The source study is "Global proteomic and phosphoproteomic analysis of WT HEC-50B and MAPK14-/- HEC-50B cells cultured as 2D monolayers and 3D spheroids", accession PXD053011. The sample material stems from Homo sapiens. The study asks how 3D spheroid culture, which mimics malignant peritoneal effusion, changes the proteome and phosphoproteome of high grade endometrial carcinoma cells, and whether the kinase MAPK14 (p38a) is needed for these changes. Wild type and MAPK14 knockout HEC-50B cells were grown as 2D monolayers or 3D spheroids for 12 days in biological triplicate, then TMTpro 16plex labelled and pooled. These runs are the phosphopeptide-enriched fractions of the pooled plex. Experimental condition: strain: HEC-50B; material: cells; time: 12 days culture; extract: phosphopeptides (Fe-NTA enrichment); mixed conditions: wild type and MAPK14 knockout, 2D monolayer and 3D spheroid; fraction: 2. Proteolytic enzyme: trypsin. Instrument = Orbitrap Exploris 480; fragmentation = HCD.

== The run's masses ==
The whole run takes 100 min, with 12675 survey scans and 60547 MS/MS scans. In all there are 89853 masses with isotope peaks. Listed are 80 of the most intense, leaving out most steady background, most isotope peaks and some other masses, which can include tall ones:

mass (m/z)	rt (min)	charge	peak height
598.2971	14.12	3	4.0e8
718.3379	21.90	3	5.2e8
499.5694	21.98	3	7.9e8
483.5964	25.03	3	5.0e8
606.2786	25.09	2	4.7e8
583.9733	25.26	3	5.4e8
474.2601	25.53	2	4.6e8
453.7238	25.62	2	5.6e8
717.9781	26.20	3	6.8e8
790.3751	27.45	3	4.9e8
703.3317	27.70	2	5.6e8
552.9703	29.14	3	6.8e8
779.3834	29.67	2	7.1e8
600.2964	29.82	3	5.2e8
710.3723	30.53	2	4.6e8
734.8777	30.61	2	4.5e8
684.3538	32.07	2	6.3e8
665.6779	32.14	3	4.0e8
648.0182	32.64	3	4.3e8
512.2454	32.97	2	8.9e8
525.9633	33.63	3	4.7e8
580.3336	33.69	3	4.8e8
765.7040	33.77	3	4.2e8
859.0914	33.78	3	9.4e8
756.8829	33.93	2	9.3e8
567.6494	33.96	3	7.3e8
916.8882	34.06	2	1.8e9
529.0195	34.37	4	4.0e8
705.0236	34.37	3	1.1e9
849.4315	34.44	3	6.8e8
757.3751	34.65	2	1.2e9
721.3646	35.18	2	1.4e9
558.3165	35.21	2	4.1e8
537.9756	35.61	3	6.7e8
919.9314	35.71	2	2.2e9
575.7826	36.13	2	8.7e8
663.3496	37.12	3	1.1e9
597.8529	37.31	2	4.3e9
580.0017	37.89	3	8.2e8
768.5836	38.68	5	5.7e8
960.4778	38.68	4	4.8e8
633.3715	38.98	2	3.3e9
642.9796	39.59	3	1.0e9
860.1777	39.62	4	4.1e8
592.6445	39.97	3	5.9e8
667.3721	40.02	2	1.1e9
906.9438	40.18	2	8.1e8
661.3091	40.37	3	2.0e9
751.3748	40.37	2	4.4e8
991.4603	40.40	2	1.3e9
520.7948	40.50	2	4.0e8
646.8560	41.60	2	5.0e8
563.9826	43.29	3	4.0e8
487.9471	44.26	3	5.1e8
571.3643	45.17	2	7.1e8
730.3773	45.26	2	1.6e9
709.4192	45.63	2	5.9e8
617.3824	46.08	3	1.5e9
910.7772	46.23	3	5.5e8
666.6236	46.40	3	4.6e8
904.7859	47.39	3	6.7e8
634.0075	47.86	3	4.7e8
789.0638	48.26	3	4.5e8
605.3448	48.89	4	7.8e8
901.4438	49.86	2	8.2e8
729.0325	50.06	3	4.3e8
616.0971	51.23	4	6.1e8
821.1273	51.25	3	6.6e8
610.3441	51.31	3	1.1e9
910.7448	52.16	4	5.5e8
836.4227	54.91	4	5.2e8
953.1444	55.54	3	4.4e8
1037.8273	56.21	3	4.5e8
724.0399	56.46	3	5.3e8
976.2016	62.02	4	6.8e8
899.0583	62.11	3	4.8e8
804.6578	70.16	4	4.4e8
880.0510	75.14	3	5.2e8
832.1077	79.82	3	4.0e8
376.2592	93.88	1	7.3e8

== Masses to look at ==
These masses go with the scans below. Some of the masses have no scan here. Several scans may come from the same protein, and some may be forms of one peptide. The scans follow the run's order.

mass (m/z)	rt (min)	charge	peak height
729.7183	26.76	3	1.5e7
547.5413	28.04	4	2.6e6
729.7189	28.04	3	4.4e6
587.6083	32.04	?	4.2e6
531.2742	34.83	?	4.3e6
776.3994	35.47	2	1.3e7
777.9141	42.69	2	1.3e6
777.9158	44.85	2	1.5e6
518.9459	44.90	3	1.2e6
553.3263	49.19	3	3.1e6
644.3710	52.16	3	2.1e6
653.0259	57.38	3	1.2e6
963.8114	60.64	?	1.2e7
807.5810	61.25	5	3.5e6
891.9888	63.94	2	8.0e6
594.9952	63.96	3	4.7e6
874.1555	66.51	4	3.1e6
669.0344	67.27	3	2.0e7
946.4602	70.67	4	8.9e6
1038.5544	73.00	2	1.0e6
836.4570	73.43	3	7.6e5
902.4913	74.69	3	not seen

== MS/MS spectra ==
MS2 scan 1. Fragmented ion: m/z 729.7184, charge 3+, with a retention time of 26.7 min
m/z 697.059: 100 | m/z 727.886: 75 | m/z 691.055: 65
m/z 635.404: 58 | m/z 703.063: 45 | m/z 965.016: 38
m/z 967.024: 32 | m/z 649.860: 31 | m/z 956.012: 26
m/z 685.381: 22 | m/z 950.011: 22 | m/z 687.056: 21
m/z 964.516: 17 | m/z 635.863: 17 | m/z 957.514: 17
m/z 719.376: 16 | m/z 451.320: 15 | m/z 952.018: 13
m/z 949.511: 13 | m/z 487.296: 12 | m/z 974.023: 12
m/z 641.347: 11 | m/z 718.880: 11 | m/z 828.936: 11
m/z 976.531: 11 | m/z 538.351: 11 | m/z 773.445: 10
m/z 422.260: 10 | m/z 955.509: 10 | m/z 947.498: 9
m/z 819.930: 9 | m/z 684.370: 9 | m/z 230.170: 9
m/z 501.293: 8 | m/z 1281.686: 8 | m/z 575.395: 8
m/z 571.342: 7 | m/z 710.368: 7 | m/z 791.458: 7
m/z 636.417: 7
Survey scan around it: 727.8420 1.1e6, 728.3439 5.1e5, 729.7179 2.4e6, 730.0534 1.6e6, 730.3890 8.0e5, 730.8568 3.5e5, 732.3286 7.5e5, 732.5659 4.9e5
Candidate sequences:
1. (+304.21)-RRPESAPAESS(+79.97)PSK(+304.21), probability 70%
2. (+304.21)-RRPESAPAES(+79.97)SPSK(+304.21), probability 15%
The site of the modification is ambiguous.
Matched peaks, taking the likeliest candidate:
- p-H3PO4+++, 697.059
- b11-H3PO4++, 727.886
- y3, 635.404
- b9++, 649.860
- y1, 451.320
- b9-NH3++, 641.347
- y2, 538.351
- b4++, 422.260
- b13-H3PO4++, 819.930
- b10-H2O++, 684.370
- b6++, 501.293
- b9-NH3, 1281.686
- y5-H3PO4, 791.458

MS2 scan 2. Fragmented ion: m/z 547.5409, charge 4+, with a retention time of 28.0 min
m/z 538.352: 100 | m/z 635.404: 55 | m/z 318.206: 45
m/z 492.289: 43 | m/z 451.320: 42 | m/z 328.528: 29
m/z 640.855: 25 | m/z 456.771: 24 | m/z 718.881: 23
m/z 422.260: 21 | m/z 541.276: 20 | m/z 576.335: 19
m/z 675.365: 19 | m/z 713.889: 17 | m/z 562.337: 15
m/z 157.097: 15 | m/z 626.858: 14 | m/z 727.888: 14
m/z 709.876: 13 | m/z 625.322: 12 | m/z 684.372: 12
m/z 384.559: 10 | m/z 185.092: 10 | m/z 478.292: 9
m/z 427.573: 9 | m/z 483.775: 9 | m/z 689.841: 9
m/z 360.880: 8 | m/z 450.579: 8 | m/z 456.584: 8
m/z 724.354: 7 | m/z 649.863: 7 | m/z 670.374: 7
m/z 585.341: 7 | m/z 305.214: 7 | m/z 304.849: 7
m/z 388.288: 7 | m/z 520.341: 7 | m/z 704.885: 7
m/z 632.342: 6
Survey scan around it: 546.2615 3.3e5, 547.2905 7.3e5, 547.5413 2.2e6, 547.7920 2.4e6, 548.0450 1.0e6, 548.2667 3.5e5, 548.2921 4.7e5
Candidate sequences:
1. (+304.21)-RRPES(+79.97)APAESSPSK(+304.21), probability 99%
Matched peaks:
- y2, 538.352
- y3, 635.404
- y3++, 318.206
- b6-H3PO4++, 492.289
- y1, 451.320
- b9-H3PO4++, 640.855
- b5-H3PO4++, 456.771
- b4++, 422.260
- b6++, 541.276
- b8-H3PO4++, 576.335
- internal SP-CO, 157.097
- b11-H3PO4++, 727.888
- b8++, 625.322
- b10-H3PO4++, 684.372
- internal SP, 185.092
- b9++, 689.841
- b10-H2O++, 724.354
- tag ion, 305.214
- y2-H2O, 520.341

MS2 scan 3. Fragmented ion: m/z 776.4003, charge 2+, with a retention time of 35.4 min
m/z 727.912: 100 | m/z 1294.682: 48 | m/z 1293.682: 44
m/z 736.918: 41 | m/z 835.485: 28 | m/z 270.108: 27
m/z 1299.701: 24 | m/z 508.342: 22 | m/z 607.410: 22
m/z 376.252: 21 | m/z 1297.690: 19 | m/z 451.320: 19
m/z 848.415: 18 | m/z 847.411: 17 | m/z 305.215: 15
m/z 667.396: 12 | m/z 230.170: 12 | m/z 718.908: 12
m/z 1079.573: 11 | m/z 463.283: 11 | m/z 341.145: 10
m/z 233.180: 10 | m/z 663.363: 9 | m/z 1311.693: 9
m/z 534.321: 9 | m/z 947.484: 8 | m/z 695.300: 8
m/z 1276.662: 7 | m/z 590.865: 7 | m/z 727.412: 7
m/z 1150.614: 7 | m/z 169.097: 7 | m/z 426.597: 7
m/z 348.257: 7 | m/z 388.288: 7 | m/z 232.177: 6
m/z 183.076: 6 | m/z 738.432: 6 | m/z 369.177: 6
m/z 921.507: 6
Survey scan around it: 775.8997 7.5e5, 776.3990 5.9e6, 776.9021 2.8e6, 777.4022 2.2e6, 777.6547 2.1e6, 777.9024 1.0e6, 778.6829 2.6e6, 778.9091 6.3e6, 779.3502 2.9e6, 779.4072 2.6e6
Candidate sequences:
1. (+304.21)-ASAES(+79.97)DVGK(+304.21), probability 99%
Matched peaks:
- y2, 508.342
- y3, 607.410
- b1, 376.252
- y1, 451.320
- b6-H3PO4 13C, 848.415
- b6-H3PO4, 847.411
- tag ion, 305.215
- b2, 463.283
- b4, 663.363
- b3, 534.321
- p-H3PO4++, 727.412
- a1, 348.257

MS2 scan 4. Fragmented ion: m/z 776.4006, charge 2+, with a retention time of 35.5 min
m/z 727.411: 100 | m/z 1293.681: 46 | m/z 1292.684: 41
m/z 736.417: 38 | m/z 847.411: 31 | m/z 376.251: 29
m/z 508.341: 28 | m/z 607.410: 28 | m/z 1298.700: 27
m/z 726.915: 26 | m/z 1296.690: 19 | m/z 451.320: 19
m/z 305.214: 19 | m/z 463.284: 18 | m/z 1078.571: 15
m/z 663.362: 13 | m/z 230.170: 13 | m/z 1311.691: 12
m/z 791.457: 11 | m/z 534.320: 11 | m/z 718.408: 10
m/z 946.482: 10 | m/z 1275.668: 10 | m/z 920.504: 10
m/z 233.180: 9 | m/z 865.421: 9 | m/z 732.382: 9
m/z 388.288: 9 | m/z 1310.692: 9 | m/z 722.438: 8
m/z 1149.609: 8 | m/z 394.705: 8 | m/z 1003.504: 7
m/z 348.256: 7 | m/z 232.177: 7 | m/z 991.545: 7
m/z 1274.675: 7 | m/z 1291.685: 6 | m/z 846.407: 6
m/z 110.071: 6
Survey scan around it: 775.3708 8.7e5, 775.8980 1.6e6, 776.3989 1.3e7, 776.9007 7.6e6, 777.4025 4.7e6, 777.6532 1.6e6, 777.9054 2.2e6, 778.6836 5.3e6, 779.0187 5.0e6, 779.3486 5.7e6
The same precursor as scan 3 and at about the same time. Recurring here: scan 3's b1, b2, b3, b4, y1, y2 and y3.
Candidate sequences:
1. (+304.21)-ASAES(+79.97)DVGK(+304.21), probability 99%
Matched peaks:
- p-H3PO4++, 727.411
- b6-H3PO4, 847.411
- b1, 376.251
- y2, 508.341
- y3, 607.410
- y1, 451.320
- tag ion, 305.214
- b2, 463.284
- y8-H3PO4, 1078.571
- b4, 663.362
- y5-H3PO4, 791.457
- b3, 534.320
- b7-H3PO4, 946.482
- y6-H3PO4, 920.504
- b5-H3PO4, 732.382
- y4, 722.438
- b8-H3PO4, 1003.504
- a1, 348.256
- y7-H3PO4, 991.545

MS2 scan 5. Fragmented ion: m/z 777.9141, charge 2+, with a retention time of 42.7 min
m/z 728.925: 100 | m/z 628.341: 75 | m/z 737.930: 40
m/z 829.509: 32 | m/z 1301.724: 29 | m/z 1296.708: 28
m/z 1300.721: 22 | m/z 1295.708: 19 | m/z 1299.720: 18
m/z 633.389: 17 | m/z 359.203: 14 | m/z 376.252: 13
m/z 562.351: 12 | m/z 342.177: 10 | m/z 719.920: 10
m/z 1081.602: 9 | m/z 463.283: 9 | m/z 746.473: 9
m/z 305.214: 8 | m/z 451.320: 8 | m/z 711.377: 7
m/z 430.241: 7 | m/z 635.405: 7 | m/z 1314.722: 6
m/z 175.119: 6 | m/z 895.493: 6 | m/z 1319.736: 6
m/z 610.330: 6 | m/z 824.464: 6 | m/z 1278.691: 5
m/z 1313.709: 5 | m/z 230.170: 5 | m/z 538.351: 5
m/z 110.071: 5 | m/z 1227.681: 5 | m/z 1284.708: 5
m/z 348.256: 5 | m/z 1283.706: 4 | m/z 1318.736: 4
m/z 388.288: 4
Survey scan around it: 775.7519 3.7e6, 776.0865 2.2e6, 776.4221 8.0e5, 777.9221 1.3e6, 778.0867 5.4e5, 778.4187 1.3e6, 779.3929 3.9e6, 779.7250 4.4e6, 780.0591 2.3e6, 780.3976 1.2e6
Candidate sequences:
1. (+304.21)-ASVALT(+79.97)PTAPSR, probability 99%
Matched peaks:
- p-H3PO4++, 728.925
- y6, 628.341
- b6-H3PO4, 829.509
- b4, 633.389
- y3, 359.203
- b1, 376.252
- b3, 562.351
- y3-NH3, 342.177
- y11-H3PO4, 1081.602
- b2, 463.283
- b5, 746.473
- tag ion, 305.214
- y7-H3PO4, 711.377
- y4, 430.241
- y1, 175.119
- y9-H3PO4, 895.493
- y6-H2O, 610.330
- y8-H3PO4, 824.464
- a1, 348.256

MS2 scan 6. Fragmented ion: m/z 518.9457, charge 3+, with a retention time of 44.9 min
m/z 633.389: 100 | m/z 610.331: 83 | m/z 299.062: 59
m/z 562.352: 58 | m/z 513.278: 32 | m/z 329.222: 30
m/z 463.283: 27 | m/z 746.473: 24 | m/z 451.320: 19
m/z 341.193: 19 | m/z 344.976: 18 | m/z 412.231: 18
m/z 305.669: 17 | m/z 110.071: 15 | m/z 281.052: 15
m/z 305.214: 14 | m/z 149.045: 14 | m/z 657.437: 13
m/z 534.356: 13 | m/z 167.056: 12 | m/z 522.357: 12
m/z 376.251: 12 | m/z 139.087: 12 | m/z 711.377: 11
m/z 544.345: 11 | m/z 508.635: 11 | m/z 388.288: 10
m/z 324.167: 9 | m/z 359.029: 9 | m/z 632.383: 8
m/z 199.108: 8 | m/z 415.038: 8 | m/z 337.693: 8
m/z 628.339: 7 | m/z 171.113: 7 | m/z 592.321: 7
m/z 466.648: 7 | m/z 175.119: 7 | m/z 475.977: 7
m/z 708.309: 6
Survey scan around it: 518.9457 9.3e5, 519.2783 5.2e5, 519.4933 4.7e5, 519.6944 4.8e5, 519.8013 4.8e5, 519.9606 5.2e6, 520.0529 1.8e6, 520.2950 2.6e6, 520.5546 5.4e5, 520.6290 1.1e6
Same neutral mass as scan 5, in a different charge state, but 2 min later. A modification may sit on another residue here, which would move the fragments between the two sites. Recurring here: scan 5's b1, b2, b3, b4, b5 and y1.
Candidate sequences:
1. (+304.21)-ASVALTPTAPS(+79.97)R, probability 98%
Matched peaks:
- b4, 633.389
- y6-H3PO4, 610.331
- b3, 562.352
- b2, 463.283
- b5, 746.473
- y3-H3PO4, 341.193
- y4-H3PO4, 412.231
- y6-H3PO4++, 305.669
- tag ion, 305.214
- a3, 534.356
- b1, 376.251
- y7-H3PO4, 711.377
- b3-H2O, 544.345
- internal TP, 199.108
- internal VA, 171.113
- y1, 175.119
- y6, 708.309

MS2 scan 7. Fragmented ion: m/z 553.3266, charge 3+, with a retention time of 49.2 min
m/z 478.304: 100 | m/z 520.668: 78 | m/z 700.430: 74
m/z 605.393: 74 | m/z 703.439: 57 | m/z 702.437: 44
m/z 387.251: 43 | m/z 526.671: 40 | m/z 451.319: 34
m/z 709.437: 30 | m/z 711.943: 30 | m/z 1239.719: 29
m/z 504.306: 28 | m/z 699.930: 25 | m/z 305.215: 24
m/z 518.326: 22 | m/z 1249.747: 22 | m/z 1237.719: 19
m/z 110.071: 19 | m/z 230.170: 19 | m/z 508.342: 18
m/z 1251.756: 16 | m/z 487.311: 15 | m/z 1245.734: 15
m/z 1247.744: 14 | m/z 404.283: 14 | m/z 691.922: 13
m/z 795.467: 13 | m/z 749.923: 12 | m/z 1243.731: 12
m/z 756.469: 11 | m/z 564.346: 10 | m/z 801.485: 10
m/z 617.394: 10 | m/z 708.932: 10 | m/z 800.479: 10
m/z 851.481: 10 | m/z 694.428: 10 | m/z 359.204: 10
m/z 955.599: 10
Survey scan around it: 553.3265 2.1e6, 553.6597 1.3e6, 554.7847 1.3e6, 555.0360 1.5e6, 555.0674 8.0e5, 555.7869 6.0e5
Candidate sequences:
1. (+304.21)-VNVRLS(+79.97)PGK(+304.21), probability 99%
Matched peaks:
- b6-H3PO4++, 478.304
- p-H3PO4+++, 520.668
- y3, 605.393
- b4++, 387.251
- y1, 451.319
- tag ion, 305.215
- b2, 518.326
- y2, 508.342
- b1, 404.283
- b4-NH3, 756.469
- b3, 617.394
- b6-H3PO4, 955.599

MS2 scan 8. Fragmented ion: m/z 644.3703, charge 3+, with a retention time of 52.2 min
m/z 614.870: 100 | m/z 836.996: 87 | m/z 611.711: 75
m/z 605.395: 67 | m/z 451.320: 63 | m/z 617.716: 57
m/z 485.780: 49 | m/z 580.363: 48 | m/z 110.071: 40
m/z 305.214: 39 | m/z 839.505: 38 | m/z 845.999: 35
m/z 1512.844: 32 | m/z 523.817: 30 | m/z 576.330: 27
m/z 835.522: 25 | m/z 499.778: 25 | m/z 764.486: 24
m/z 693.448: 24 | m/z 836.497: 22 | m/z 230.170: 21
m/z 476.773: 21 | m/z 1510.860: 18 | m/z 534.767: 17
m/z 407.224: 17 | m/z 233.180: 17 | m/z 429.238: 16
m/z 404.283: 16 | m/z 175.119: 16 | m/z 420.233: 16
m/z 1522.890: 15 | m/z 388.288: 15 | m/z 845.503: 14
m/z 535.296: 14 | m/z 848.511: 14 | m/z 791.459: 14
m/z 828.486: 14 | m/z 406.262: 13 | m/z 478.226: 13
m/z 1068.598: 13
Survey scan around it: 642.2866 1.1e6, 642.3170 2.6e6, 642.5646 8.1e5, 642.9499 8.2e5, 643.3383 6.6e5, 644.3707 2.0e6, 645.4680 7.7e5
Compared with scan 7, this peptide measures about 273.13 Da heavier. Shared peaks include that scan's b1, y1 and y3. Shifted by that mass, divided by the ion's charge: scan 7's b2 to 791.459 (b5 here), b4++ to 523.817 (b7++ here).
Candidate sequences:
1. (+304.21)-VSSVNVRLS(+79.97)PGK(+304.21), probability 99%
Matched peaks:
- b9-H3PO4++, 614.870
- p-H3PO4+++, 611.711
- y3, 605.395
- y1, 451.320
- b8++, 580.363
- tag ion, 305.214
- b7++, 523.817
- b1, 404.283
- b5, 791.459

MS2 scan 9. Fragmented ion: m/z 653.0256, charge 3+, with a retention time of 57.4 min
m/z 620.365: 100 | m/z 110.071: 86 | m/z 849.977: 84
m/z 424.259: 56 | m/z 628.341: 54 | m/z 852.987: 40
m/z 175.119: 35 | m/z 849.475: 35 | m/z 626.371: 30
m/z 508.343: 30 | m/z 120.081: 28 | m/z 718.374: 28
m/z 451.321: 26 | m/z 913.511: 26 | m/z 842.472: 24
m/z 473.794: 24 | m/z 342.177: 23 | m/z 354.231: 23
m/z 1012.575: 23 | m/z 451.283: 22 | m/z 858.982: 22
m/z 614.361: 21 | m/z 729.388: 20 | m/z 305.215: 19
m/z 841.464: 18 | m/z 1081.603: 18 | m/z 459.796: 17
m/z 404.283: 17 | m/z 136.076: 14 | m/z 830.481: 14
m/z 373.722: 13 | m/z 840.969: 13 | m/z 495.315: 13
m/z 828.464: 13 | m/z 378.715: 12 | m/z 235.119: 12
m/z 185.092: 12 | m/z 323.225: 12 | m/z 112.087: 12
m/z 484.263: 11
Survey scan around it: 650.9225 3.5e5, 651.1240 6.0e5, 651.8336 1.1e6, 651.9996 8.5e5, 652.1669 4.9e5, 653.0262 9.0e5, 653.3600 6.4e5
Candidate sequences:
1. (+304.21)-VFRAS(+79.97)VALTPTAPSR, probability 99%
Matched peaks:
- p-H3PO4+++, 620.365
- b5-H3PO4++, 424.259
- y6, 628.341
- y1, 175.119
- immonium F, 120.081
- y9, 913.511
- y8, 842.472
- b6-H3PO4++, 473.794
- y3-NH3, 342.177
- b3++, 354.231
- y10, 1012.575
- y7, 729.388
- tag ion, 305.215
- y11-H3PO4, 1081.603
- b1, 404.283
- internal PS, 185.092
- immonium R-NH3, 112.087

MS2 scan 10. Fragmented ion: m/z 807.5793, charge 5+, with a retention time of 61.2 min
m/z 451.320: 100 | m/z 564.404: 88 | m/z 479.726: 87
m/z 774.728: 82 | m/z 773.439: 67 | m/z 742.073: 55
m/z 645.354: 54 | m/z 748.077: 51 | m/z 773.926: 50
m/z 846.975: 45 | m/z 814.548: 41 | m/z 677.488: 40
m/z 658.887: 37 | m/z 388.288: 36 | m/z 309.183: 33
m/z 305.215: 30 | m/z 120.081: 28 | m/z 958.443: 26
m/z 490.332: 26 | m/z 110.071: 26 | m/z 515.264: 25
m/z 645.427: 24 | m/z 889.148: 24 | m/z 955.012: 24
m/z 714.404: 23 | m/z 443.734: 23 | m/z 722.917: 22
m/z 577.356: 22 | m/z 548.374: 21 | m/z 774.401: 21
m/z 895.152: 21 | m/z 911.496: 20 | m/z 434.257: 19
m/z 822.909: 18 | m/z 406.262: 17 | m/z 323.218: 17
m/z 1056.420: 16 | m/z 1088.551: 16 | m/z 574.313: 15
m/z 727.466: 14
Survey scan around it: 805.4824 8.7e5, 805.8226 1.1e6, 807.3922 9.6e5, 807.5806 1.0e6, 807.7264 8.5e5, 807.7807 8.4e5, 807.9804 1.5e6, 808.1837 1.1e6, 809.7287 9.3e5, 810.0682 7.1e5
Candidate sequences:
1. (+304.21)-EAS(+79.97)AES(+79.97)DVGK(+304.21)SS(+79.97)ESEFTQYTTHHILK(+304.21), probability 45%
2. (+304.21)-EAS(+79.97)AES(+79.97)DVGK(+304.21)S(+79.97)SESEFTQYTTHHILK(+304.21), probability 40%
3. (+304.21)-EAS(+79.97)AES(+79.97)DVGK(+304.21)SSES(+79.97)EFTQYTTHHILK(+304.21), probability 5%
The site of the modification is ambiguous.
Matched peaks, taking the likeliest candidate:
- y1, 451.320
- y2, 564.404
- y10++, 773.439
- b4-H3PO4, 645.354
- y11++, 846.975
- y4, 814.548
- y3, 677.488
- y8++, 658.887
- tag ion, 305.215
- immonium F, 120.081
- internal GK(+304.21), 490.332
- immonium H, 110.071
- y13++, 955.012
- y9-NH3++, 714.404
- y9++, 722.917
- y7++, 577.356
- b5-H3PO4, 774.401
- y12++, 911.496
- b1, 434.257
- b10-H3PO4++, 822.909
- a1, 406.262
- b7-H3PO4, 1056.420
- b3-H3PO4, 574.313

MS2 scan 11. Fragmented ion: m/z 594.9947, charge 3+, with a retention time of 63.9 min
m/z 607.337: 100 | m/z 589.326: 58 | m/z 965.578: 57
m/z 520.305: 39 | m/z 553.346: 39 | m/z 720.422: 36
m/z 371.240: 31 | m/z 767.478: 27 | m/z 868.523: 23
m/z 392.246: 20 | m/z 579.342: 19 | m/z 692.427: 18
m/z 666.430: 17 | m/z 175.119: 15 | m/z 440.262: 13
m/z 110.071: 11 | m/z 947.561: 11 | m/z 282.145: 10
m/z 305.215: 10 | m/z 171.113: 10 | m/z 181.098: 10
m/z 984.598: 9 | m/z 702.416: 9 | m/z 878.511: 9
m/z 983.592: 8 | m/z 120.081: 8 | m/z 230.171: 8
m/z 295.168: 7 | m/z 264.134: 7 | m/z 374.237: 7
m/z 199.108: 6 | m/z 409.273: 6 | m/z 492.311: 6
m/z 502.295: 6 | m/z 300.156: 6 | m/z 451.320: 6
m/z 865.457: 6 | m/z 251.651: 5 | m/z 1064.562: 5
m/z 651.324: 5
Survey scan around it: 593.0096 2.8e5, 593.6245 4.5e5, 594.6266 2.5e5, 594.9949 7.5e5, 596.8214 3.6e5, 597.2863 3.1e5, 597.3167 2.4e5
Candidate sequences:
1. (+304.21)-SQSLPTTLLS(+79.97)PVR, probability 99%
Matched peaks:
- b3, 607.337
- y9-H3PO4, 965.578
- b2, 520.305
- y5-H3PO4, 553.346
- b4, 720.422
- y3, 371.240
- y7-H3PO4, 767.478
- y8-H3PO4, 868.523
- b1, 392.246
- a3, 579.342
- a4, 692.427
- y6-H3PO4, 666.430
- y1, 175.119
- y4-H3PO4, 440.262
- internal PTT-H2O, 282.145
- tag ion, 305.215
- internal PT-CO, 171.113
- internal PT-H2O, 181.098
- b4-H2O, 702.416
- internal PT, 199.108
- a2, 492.311
- b2-H2O, 502.295
- internal PTT, 300.156
- y7, 865.457
- y5, 651.324

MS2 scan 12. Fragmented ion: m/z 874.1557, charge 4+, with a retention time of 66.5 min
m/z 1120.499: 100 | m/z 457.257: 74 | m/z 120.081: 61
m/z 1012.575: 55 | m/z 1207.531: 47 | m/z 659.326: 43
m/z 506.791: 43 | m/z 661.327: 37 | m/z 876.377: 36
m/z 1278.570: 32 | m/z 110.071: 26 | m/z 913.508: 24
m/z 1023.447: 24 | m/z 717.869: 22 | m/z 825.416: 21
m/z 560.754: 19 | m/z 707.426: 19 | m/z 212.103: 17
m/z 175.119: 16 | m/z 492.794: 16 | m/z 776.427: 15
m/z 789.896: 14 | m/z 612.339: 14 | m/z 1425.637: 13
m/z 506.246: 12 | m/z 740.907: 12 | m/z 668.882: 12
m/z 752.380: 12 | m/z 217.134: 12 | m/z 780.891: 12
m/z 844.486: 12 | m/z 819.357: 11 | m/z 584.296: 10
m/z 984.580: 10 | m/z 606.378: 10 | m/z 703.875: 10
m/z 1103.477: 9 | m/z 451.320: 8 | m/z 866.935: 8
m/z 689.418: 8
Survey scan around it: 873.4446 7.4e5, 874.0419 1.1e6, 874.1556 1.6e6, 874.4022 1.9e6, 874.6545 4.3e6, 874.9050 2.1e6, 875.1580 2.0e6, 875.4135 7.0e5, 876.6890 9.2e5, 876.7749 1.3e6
Candidate sequences:
1. (+304.21)-TLSTHS(+79.97)VPNISGATC(+57.02)SAFASPFGC(+57.02)PYSHR, probability 98%
Matched peaks:
- y9, 1120.499
- b6-H3PO4++, 457.257
- immonium F, 120.081
- b7-H3PO4, 1012.575
- y10, 1207.531
- y5, 659.326
- b7-H3PO4++, 506.791
- b9++, 661.327
- y7, 876.377
- y11, 1278.570
- immonium H, 110.071
- b6-H3PO4, 913.508
- y8, 1023.447
- b10++, 717.869
- b13++, 825.416
- y9++, 560.754
- b4, 707.426
- internal PN, 212.103
- y1, 175.119
- b13-H3PO4++, 776.427
- b12++, 789.896
- b9-H3PO4++, 612.339
- y12, 1425.637
- b6++, 506.246
- b12-H3PO4++, 740.907
- b10-H3PO4++, 668.882
- b11-H2O++, 752.380
- b12-H2O++, 780.891
- b5, 844.486
- y6, 819.357
- b3, 606.378
- y9-NH3, 1103.477
- b14-H2O++, 866.935
- b4-H2O, 689.418

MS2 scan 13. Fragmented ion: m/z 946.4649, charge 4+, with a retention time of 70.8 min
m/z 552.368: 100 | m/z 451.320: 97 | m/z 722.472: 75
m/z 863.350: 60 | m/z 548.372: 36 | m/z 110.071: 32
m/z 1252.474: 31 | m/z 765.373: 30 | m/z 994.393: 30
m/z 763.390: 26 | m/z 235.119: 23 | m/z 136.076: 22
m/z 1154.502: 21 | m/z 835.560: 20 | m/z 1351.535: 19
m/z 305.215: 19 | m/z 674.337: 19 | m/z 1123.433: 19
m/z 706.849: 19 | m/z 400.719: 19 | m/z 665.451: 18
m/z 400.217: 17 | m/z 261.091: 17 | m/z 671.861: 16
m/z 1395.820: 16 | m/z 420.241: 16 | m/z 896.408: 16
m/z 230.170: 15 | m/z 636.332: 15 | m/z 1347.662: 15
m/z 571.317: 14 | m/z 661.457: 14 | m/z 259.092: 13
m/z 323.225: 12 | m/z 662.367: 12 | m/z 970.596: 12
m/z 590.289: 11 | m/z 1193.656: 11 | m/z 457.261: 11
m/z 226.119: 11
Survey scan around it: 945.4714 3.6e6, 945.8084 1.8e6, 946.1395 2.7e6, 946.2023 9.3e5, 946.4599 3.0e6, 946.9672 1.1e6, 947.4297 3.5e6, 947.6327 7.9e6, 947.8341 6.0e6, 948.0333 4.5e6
Candidate sequences:
1. (+304.21)-DS(+79.97)FEMEEVQSTEGEAPHVPATYQLGLTK(+304.21) with an M+1 precursor, probability 90%
Matched peaks:
- y2, 552.368
- y1, 451.320
- y4, 722.472
- b4, 863.350
- immonium H, 110.071
- b7, 1252.474
- b4-H3PO4, 765.373
- b5, 994.393
- internal PH, 235.119
- immonium Y, 136.076
- b7-H3PO4, 1154.502
- y5, 835.560
- b8, 1351.535
- tag ion, 305.215
- b6, 1123.433
- y3, 665.451
- internal EM, 261.091
- y10, 1395.820
- b1, 420.241
- b5-H3PO4, 896.408
- b3-H3PO4, 636.332
- internal EE, 259.092

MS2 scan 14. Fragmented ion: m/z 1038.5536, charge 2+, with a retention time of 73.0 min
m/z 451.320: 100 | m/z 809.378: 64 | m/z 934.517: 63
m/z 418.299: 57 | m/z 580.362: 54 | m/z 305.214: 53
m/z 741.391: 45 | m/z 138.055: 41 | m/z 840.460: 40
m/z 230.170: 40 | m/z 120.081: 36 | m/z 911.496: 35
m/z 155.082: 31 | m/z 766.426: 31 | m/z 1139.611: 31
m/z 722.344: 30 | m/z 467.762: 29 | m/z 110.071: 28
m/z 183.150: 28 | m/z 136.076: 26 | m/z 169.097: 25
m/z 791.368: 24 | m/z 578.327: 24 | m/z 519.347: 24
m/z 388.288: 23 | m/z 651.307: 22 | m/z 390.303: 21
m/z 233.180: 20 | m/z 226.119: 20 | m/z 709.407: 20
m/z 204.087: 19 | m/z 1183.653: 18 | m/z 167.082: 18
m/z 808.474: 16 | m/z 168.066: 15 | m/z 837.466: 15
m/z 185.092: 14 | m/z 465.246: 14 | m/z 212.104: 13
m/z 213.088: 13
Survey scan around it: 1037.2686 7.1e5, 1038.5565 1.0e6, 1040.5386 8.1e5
Candidate sequences: no reliable match

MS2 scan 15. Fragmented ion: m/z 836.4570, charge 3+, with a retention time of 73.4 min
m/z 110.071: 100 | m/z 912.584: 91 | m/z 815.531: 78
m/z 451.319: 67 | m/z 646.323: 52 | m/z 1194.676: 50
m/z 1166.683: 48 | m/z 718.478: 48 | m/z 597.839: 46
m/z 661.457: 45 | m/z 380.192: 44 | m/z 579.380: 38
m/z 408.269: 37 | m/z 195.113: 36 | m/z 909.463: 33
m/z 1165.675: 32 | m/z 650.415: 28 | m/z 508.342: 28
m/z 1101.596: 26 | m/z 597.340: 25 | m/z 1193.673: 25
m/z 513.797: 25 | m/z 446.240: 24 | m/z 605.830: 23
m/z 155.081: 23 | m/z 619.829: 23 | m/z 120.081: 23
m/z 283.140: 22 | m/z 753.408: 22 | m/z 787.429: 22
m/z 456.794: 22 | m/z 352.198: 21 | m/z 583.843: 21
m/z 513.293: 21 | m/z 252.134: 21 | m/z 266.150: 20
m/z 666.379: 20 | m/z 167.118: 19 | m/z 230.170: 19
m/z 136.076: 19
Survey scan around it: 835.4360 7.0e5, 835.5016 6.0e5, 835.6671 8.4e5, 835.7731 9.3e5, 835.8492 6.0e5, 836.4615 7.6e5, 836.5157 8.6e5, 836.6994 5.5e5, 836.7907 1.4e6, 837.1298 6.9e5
Candidate sequences:
1. (+304.21)-DVFSSS(+79.97)PLHLQPPPLGK(+304.21), probability 60%
2. (+304.21)-DVFSS(+79.97)SPLHLQPPPLGK(+304.21), probability 35%
The site of the modification is ambiguous.
Matched peaks, taking the likeliest candidate:
- immonium H, 110.071
- y6, 912.584
- y5, 815.531
- y1, 451.319
- y4, 718.478
- y5++, 408.269
- internal PP, 195.113
- b6-H3PO4, 909.463
- y2, 508.342
- immonium F, 120.081
- b4, 753.408
- y6++, 456.794
- b3, 666.379
- internal PP-CO, 167.118

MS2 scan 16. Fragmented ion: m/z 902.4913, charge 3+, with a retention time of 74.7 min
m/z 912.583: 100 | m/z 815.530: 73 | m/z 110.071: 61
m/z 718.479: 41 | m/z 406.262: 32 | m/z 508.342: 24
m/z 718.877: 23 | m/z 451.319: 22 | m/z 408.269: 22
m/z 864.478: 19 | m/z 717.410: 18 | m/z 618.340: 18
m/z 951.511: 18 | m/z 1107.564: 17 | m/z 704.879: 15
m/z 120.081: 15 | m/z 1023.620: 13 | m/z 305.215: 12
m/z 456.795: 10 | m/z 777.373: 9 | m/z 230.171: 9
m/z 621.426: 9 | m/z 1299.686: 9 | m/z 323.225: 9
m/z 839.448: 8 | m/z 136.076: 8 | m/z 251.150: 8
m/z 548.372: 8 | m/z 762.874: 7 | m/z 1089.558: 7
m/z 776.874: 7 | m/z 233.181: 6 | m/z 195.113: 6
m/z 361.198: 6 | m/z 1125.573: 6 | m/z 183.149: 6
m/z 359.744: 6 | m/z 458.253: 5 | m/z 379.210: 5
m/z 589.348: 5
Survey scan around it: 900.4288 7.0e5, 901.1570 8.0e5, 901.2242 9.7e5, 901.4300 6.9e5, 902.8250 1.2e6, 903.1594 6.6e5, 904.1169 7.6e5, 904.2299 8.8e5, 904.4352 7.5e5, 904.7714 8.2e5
Candidate sequences:
1. (+304.21)-TPDVFSSS(+79.97)PLHLQPPPLGK(+304.21), probability 75%
2. (+304.21)-TPDVFSS(+79.97)SPLHLQPPPLGK(+304.21), probability 20%
The site of the modification is ambiguous.
Matched peaks, taking the likeliest candidate:
- y6, 912.583
- y5, 815.530
- immonium H, 110.071
- y4, 718.479
- b1, 406.262
- y2, 508.342
- y1, 451.319
- y5++, 408.269
- b5, 864.478
- b4, 717.410
- b3, 618.340
- b6, 951.511
- b8-H3PO4, 1107.564
- immonium F, 120.081
- y7-NH3, 1023.620
- tag ion, 305.215
- y6++, 456.795
- b11++ 13C, 777.373
- y3, 621.426
- internal LH, 251.150
- b11++, 776.874
- internal PP, 195.113
- y4++, 359.744
- internal HLQ, 379.210
- internal PLHLQ, 589.348

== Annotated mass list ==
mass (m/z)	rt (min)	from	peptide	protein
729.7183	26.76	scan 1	(+304.21)-RRPESAPAESS(+79.97)PSK(+304.21) (site uncertain)	SOS1
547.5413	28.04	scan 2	(+304.21)-RRPES(+79.97)APAESSPSK(+304.21)	SOS1
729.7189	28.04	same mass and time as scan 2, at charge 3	(+304.21)-RRPES(+79.97)APAESSPSK(+304.21)	SOS1
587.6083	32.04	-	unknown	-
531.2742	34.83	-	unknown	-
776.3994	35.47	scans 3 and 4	(+304.21)-ASAES(+79.97)DVGK(+304.21)	ITPRID2
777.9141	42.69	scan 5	(+304.21)-ASVALT(+79.97)PTAPSR	ITPRID2
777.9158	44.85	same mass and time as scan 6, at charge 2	(+304.21)-ASVALTPTAPS(+79.97)R	ITPRID2
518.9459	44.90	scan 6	(+304.21)-ASVALTPTAPS(+79.97)R	ITPRID2
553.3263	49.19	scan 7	(+304.21)-VNVRLS(+79.97)PGK(+304.21)	ITPRID2
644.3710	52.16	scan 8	(+304.21)-VSSVNVRLS(+79.97)PGK(+304.21)	ITPRID2
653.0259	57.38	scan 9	(+304.21)-VFRAS(+79.97)VALTPTAPSR	ITPRID2
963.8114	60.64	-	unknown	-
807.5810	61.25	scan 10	(+304.21)-EAS(+79.97)AES(+79.97)DVGK(+304.21)SS(+79.97)ESEFTQYTTHHILK(+304.21) (site uncertain)	ITPRID2
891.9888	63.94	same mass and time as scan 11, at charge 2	(+304.21)-SQSLPTTLLS(+79.97)PVR	ITPRID2
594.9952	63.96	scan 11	(+304.21)-SQSLPTTLLS(+79.97)PVR	ITPRID2
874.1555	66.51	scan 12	(+304.21)-TLSTHS(+79.97)VPNISGATC(+57.02)SAFASPFGC(+57.02)PYSHR	ITPRID2
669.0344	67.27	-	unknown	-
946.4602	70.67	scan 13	(+304.21)-DS(+79.97)FEMEEVQSTEGEAPHVPATYQLGLTK(+304.21) with an M+1 precursor	ITPRID2
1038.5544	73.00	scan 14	unknown	-
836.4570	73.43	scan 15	(+304.21)-DVFSSS(+79.97)PLHLQPPPLGK(+304.21) (site uncertain)	SOS1
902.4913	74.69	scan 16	(+304.21)-TPDVFSSS(+79.97)PLHLQPPPLGK(+304.21) (site uncertain)	SOS1

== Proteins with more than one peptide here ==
- Scans 1, 2, 15 and 16: 3 peptides of Son of sevenless homolog 1 (SOS1, Q07889). These scans cover residues 1157-1170 and 1222-1240 of its 1333 residues.
- Scans 3, 4, 5, 6, 7, 8, 9, 10, 11, 12 and 13: 9 peptides of Protein ITPRID2 (ITPRID2, P28290). These scans cover residues 465-492, 639-664, 737-749, 751-762, 864-892 and 1148-1162 of its 1259 residues.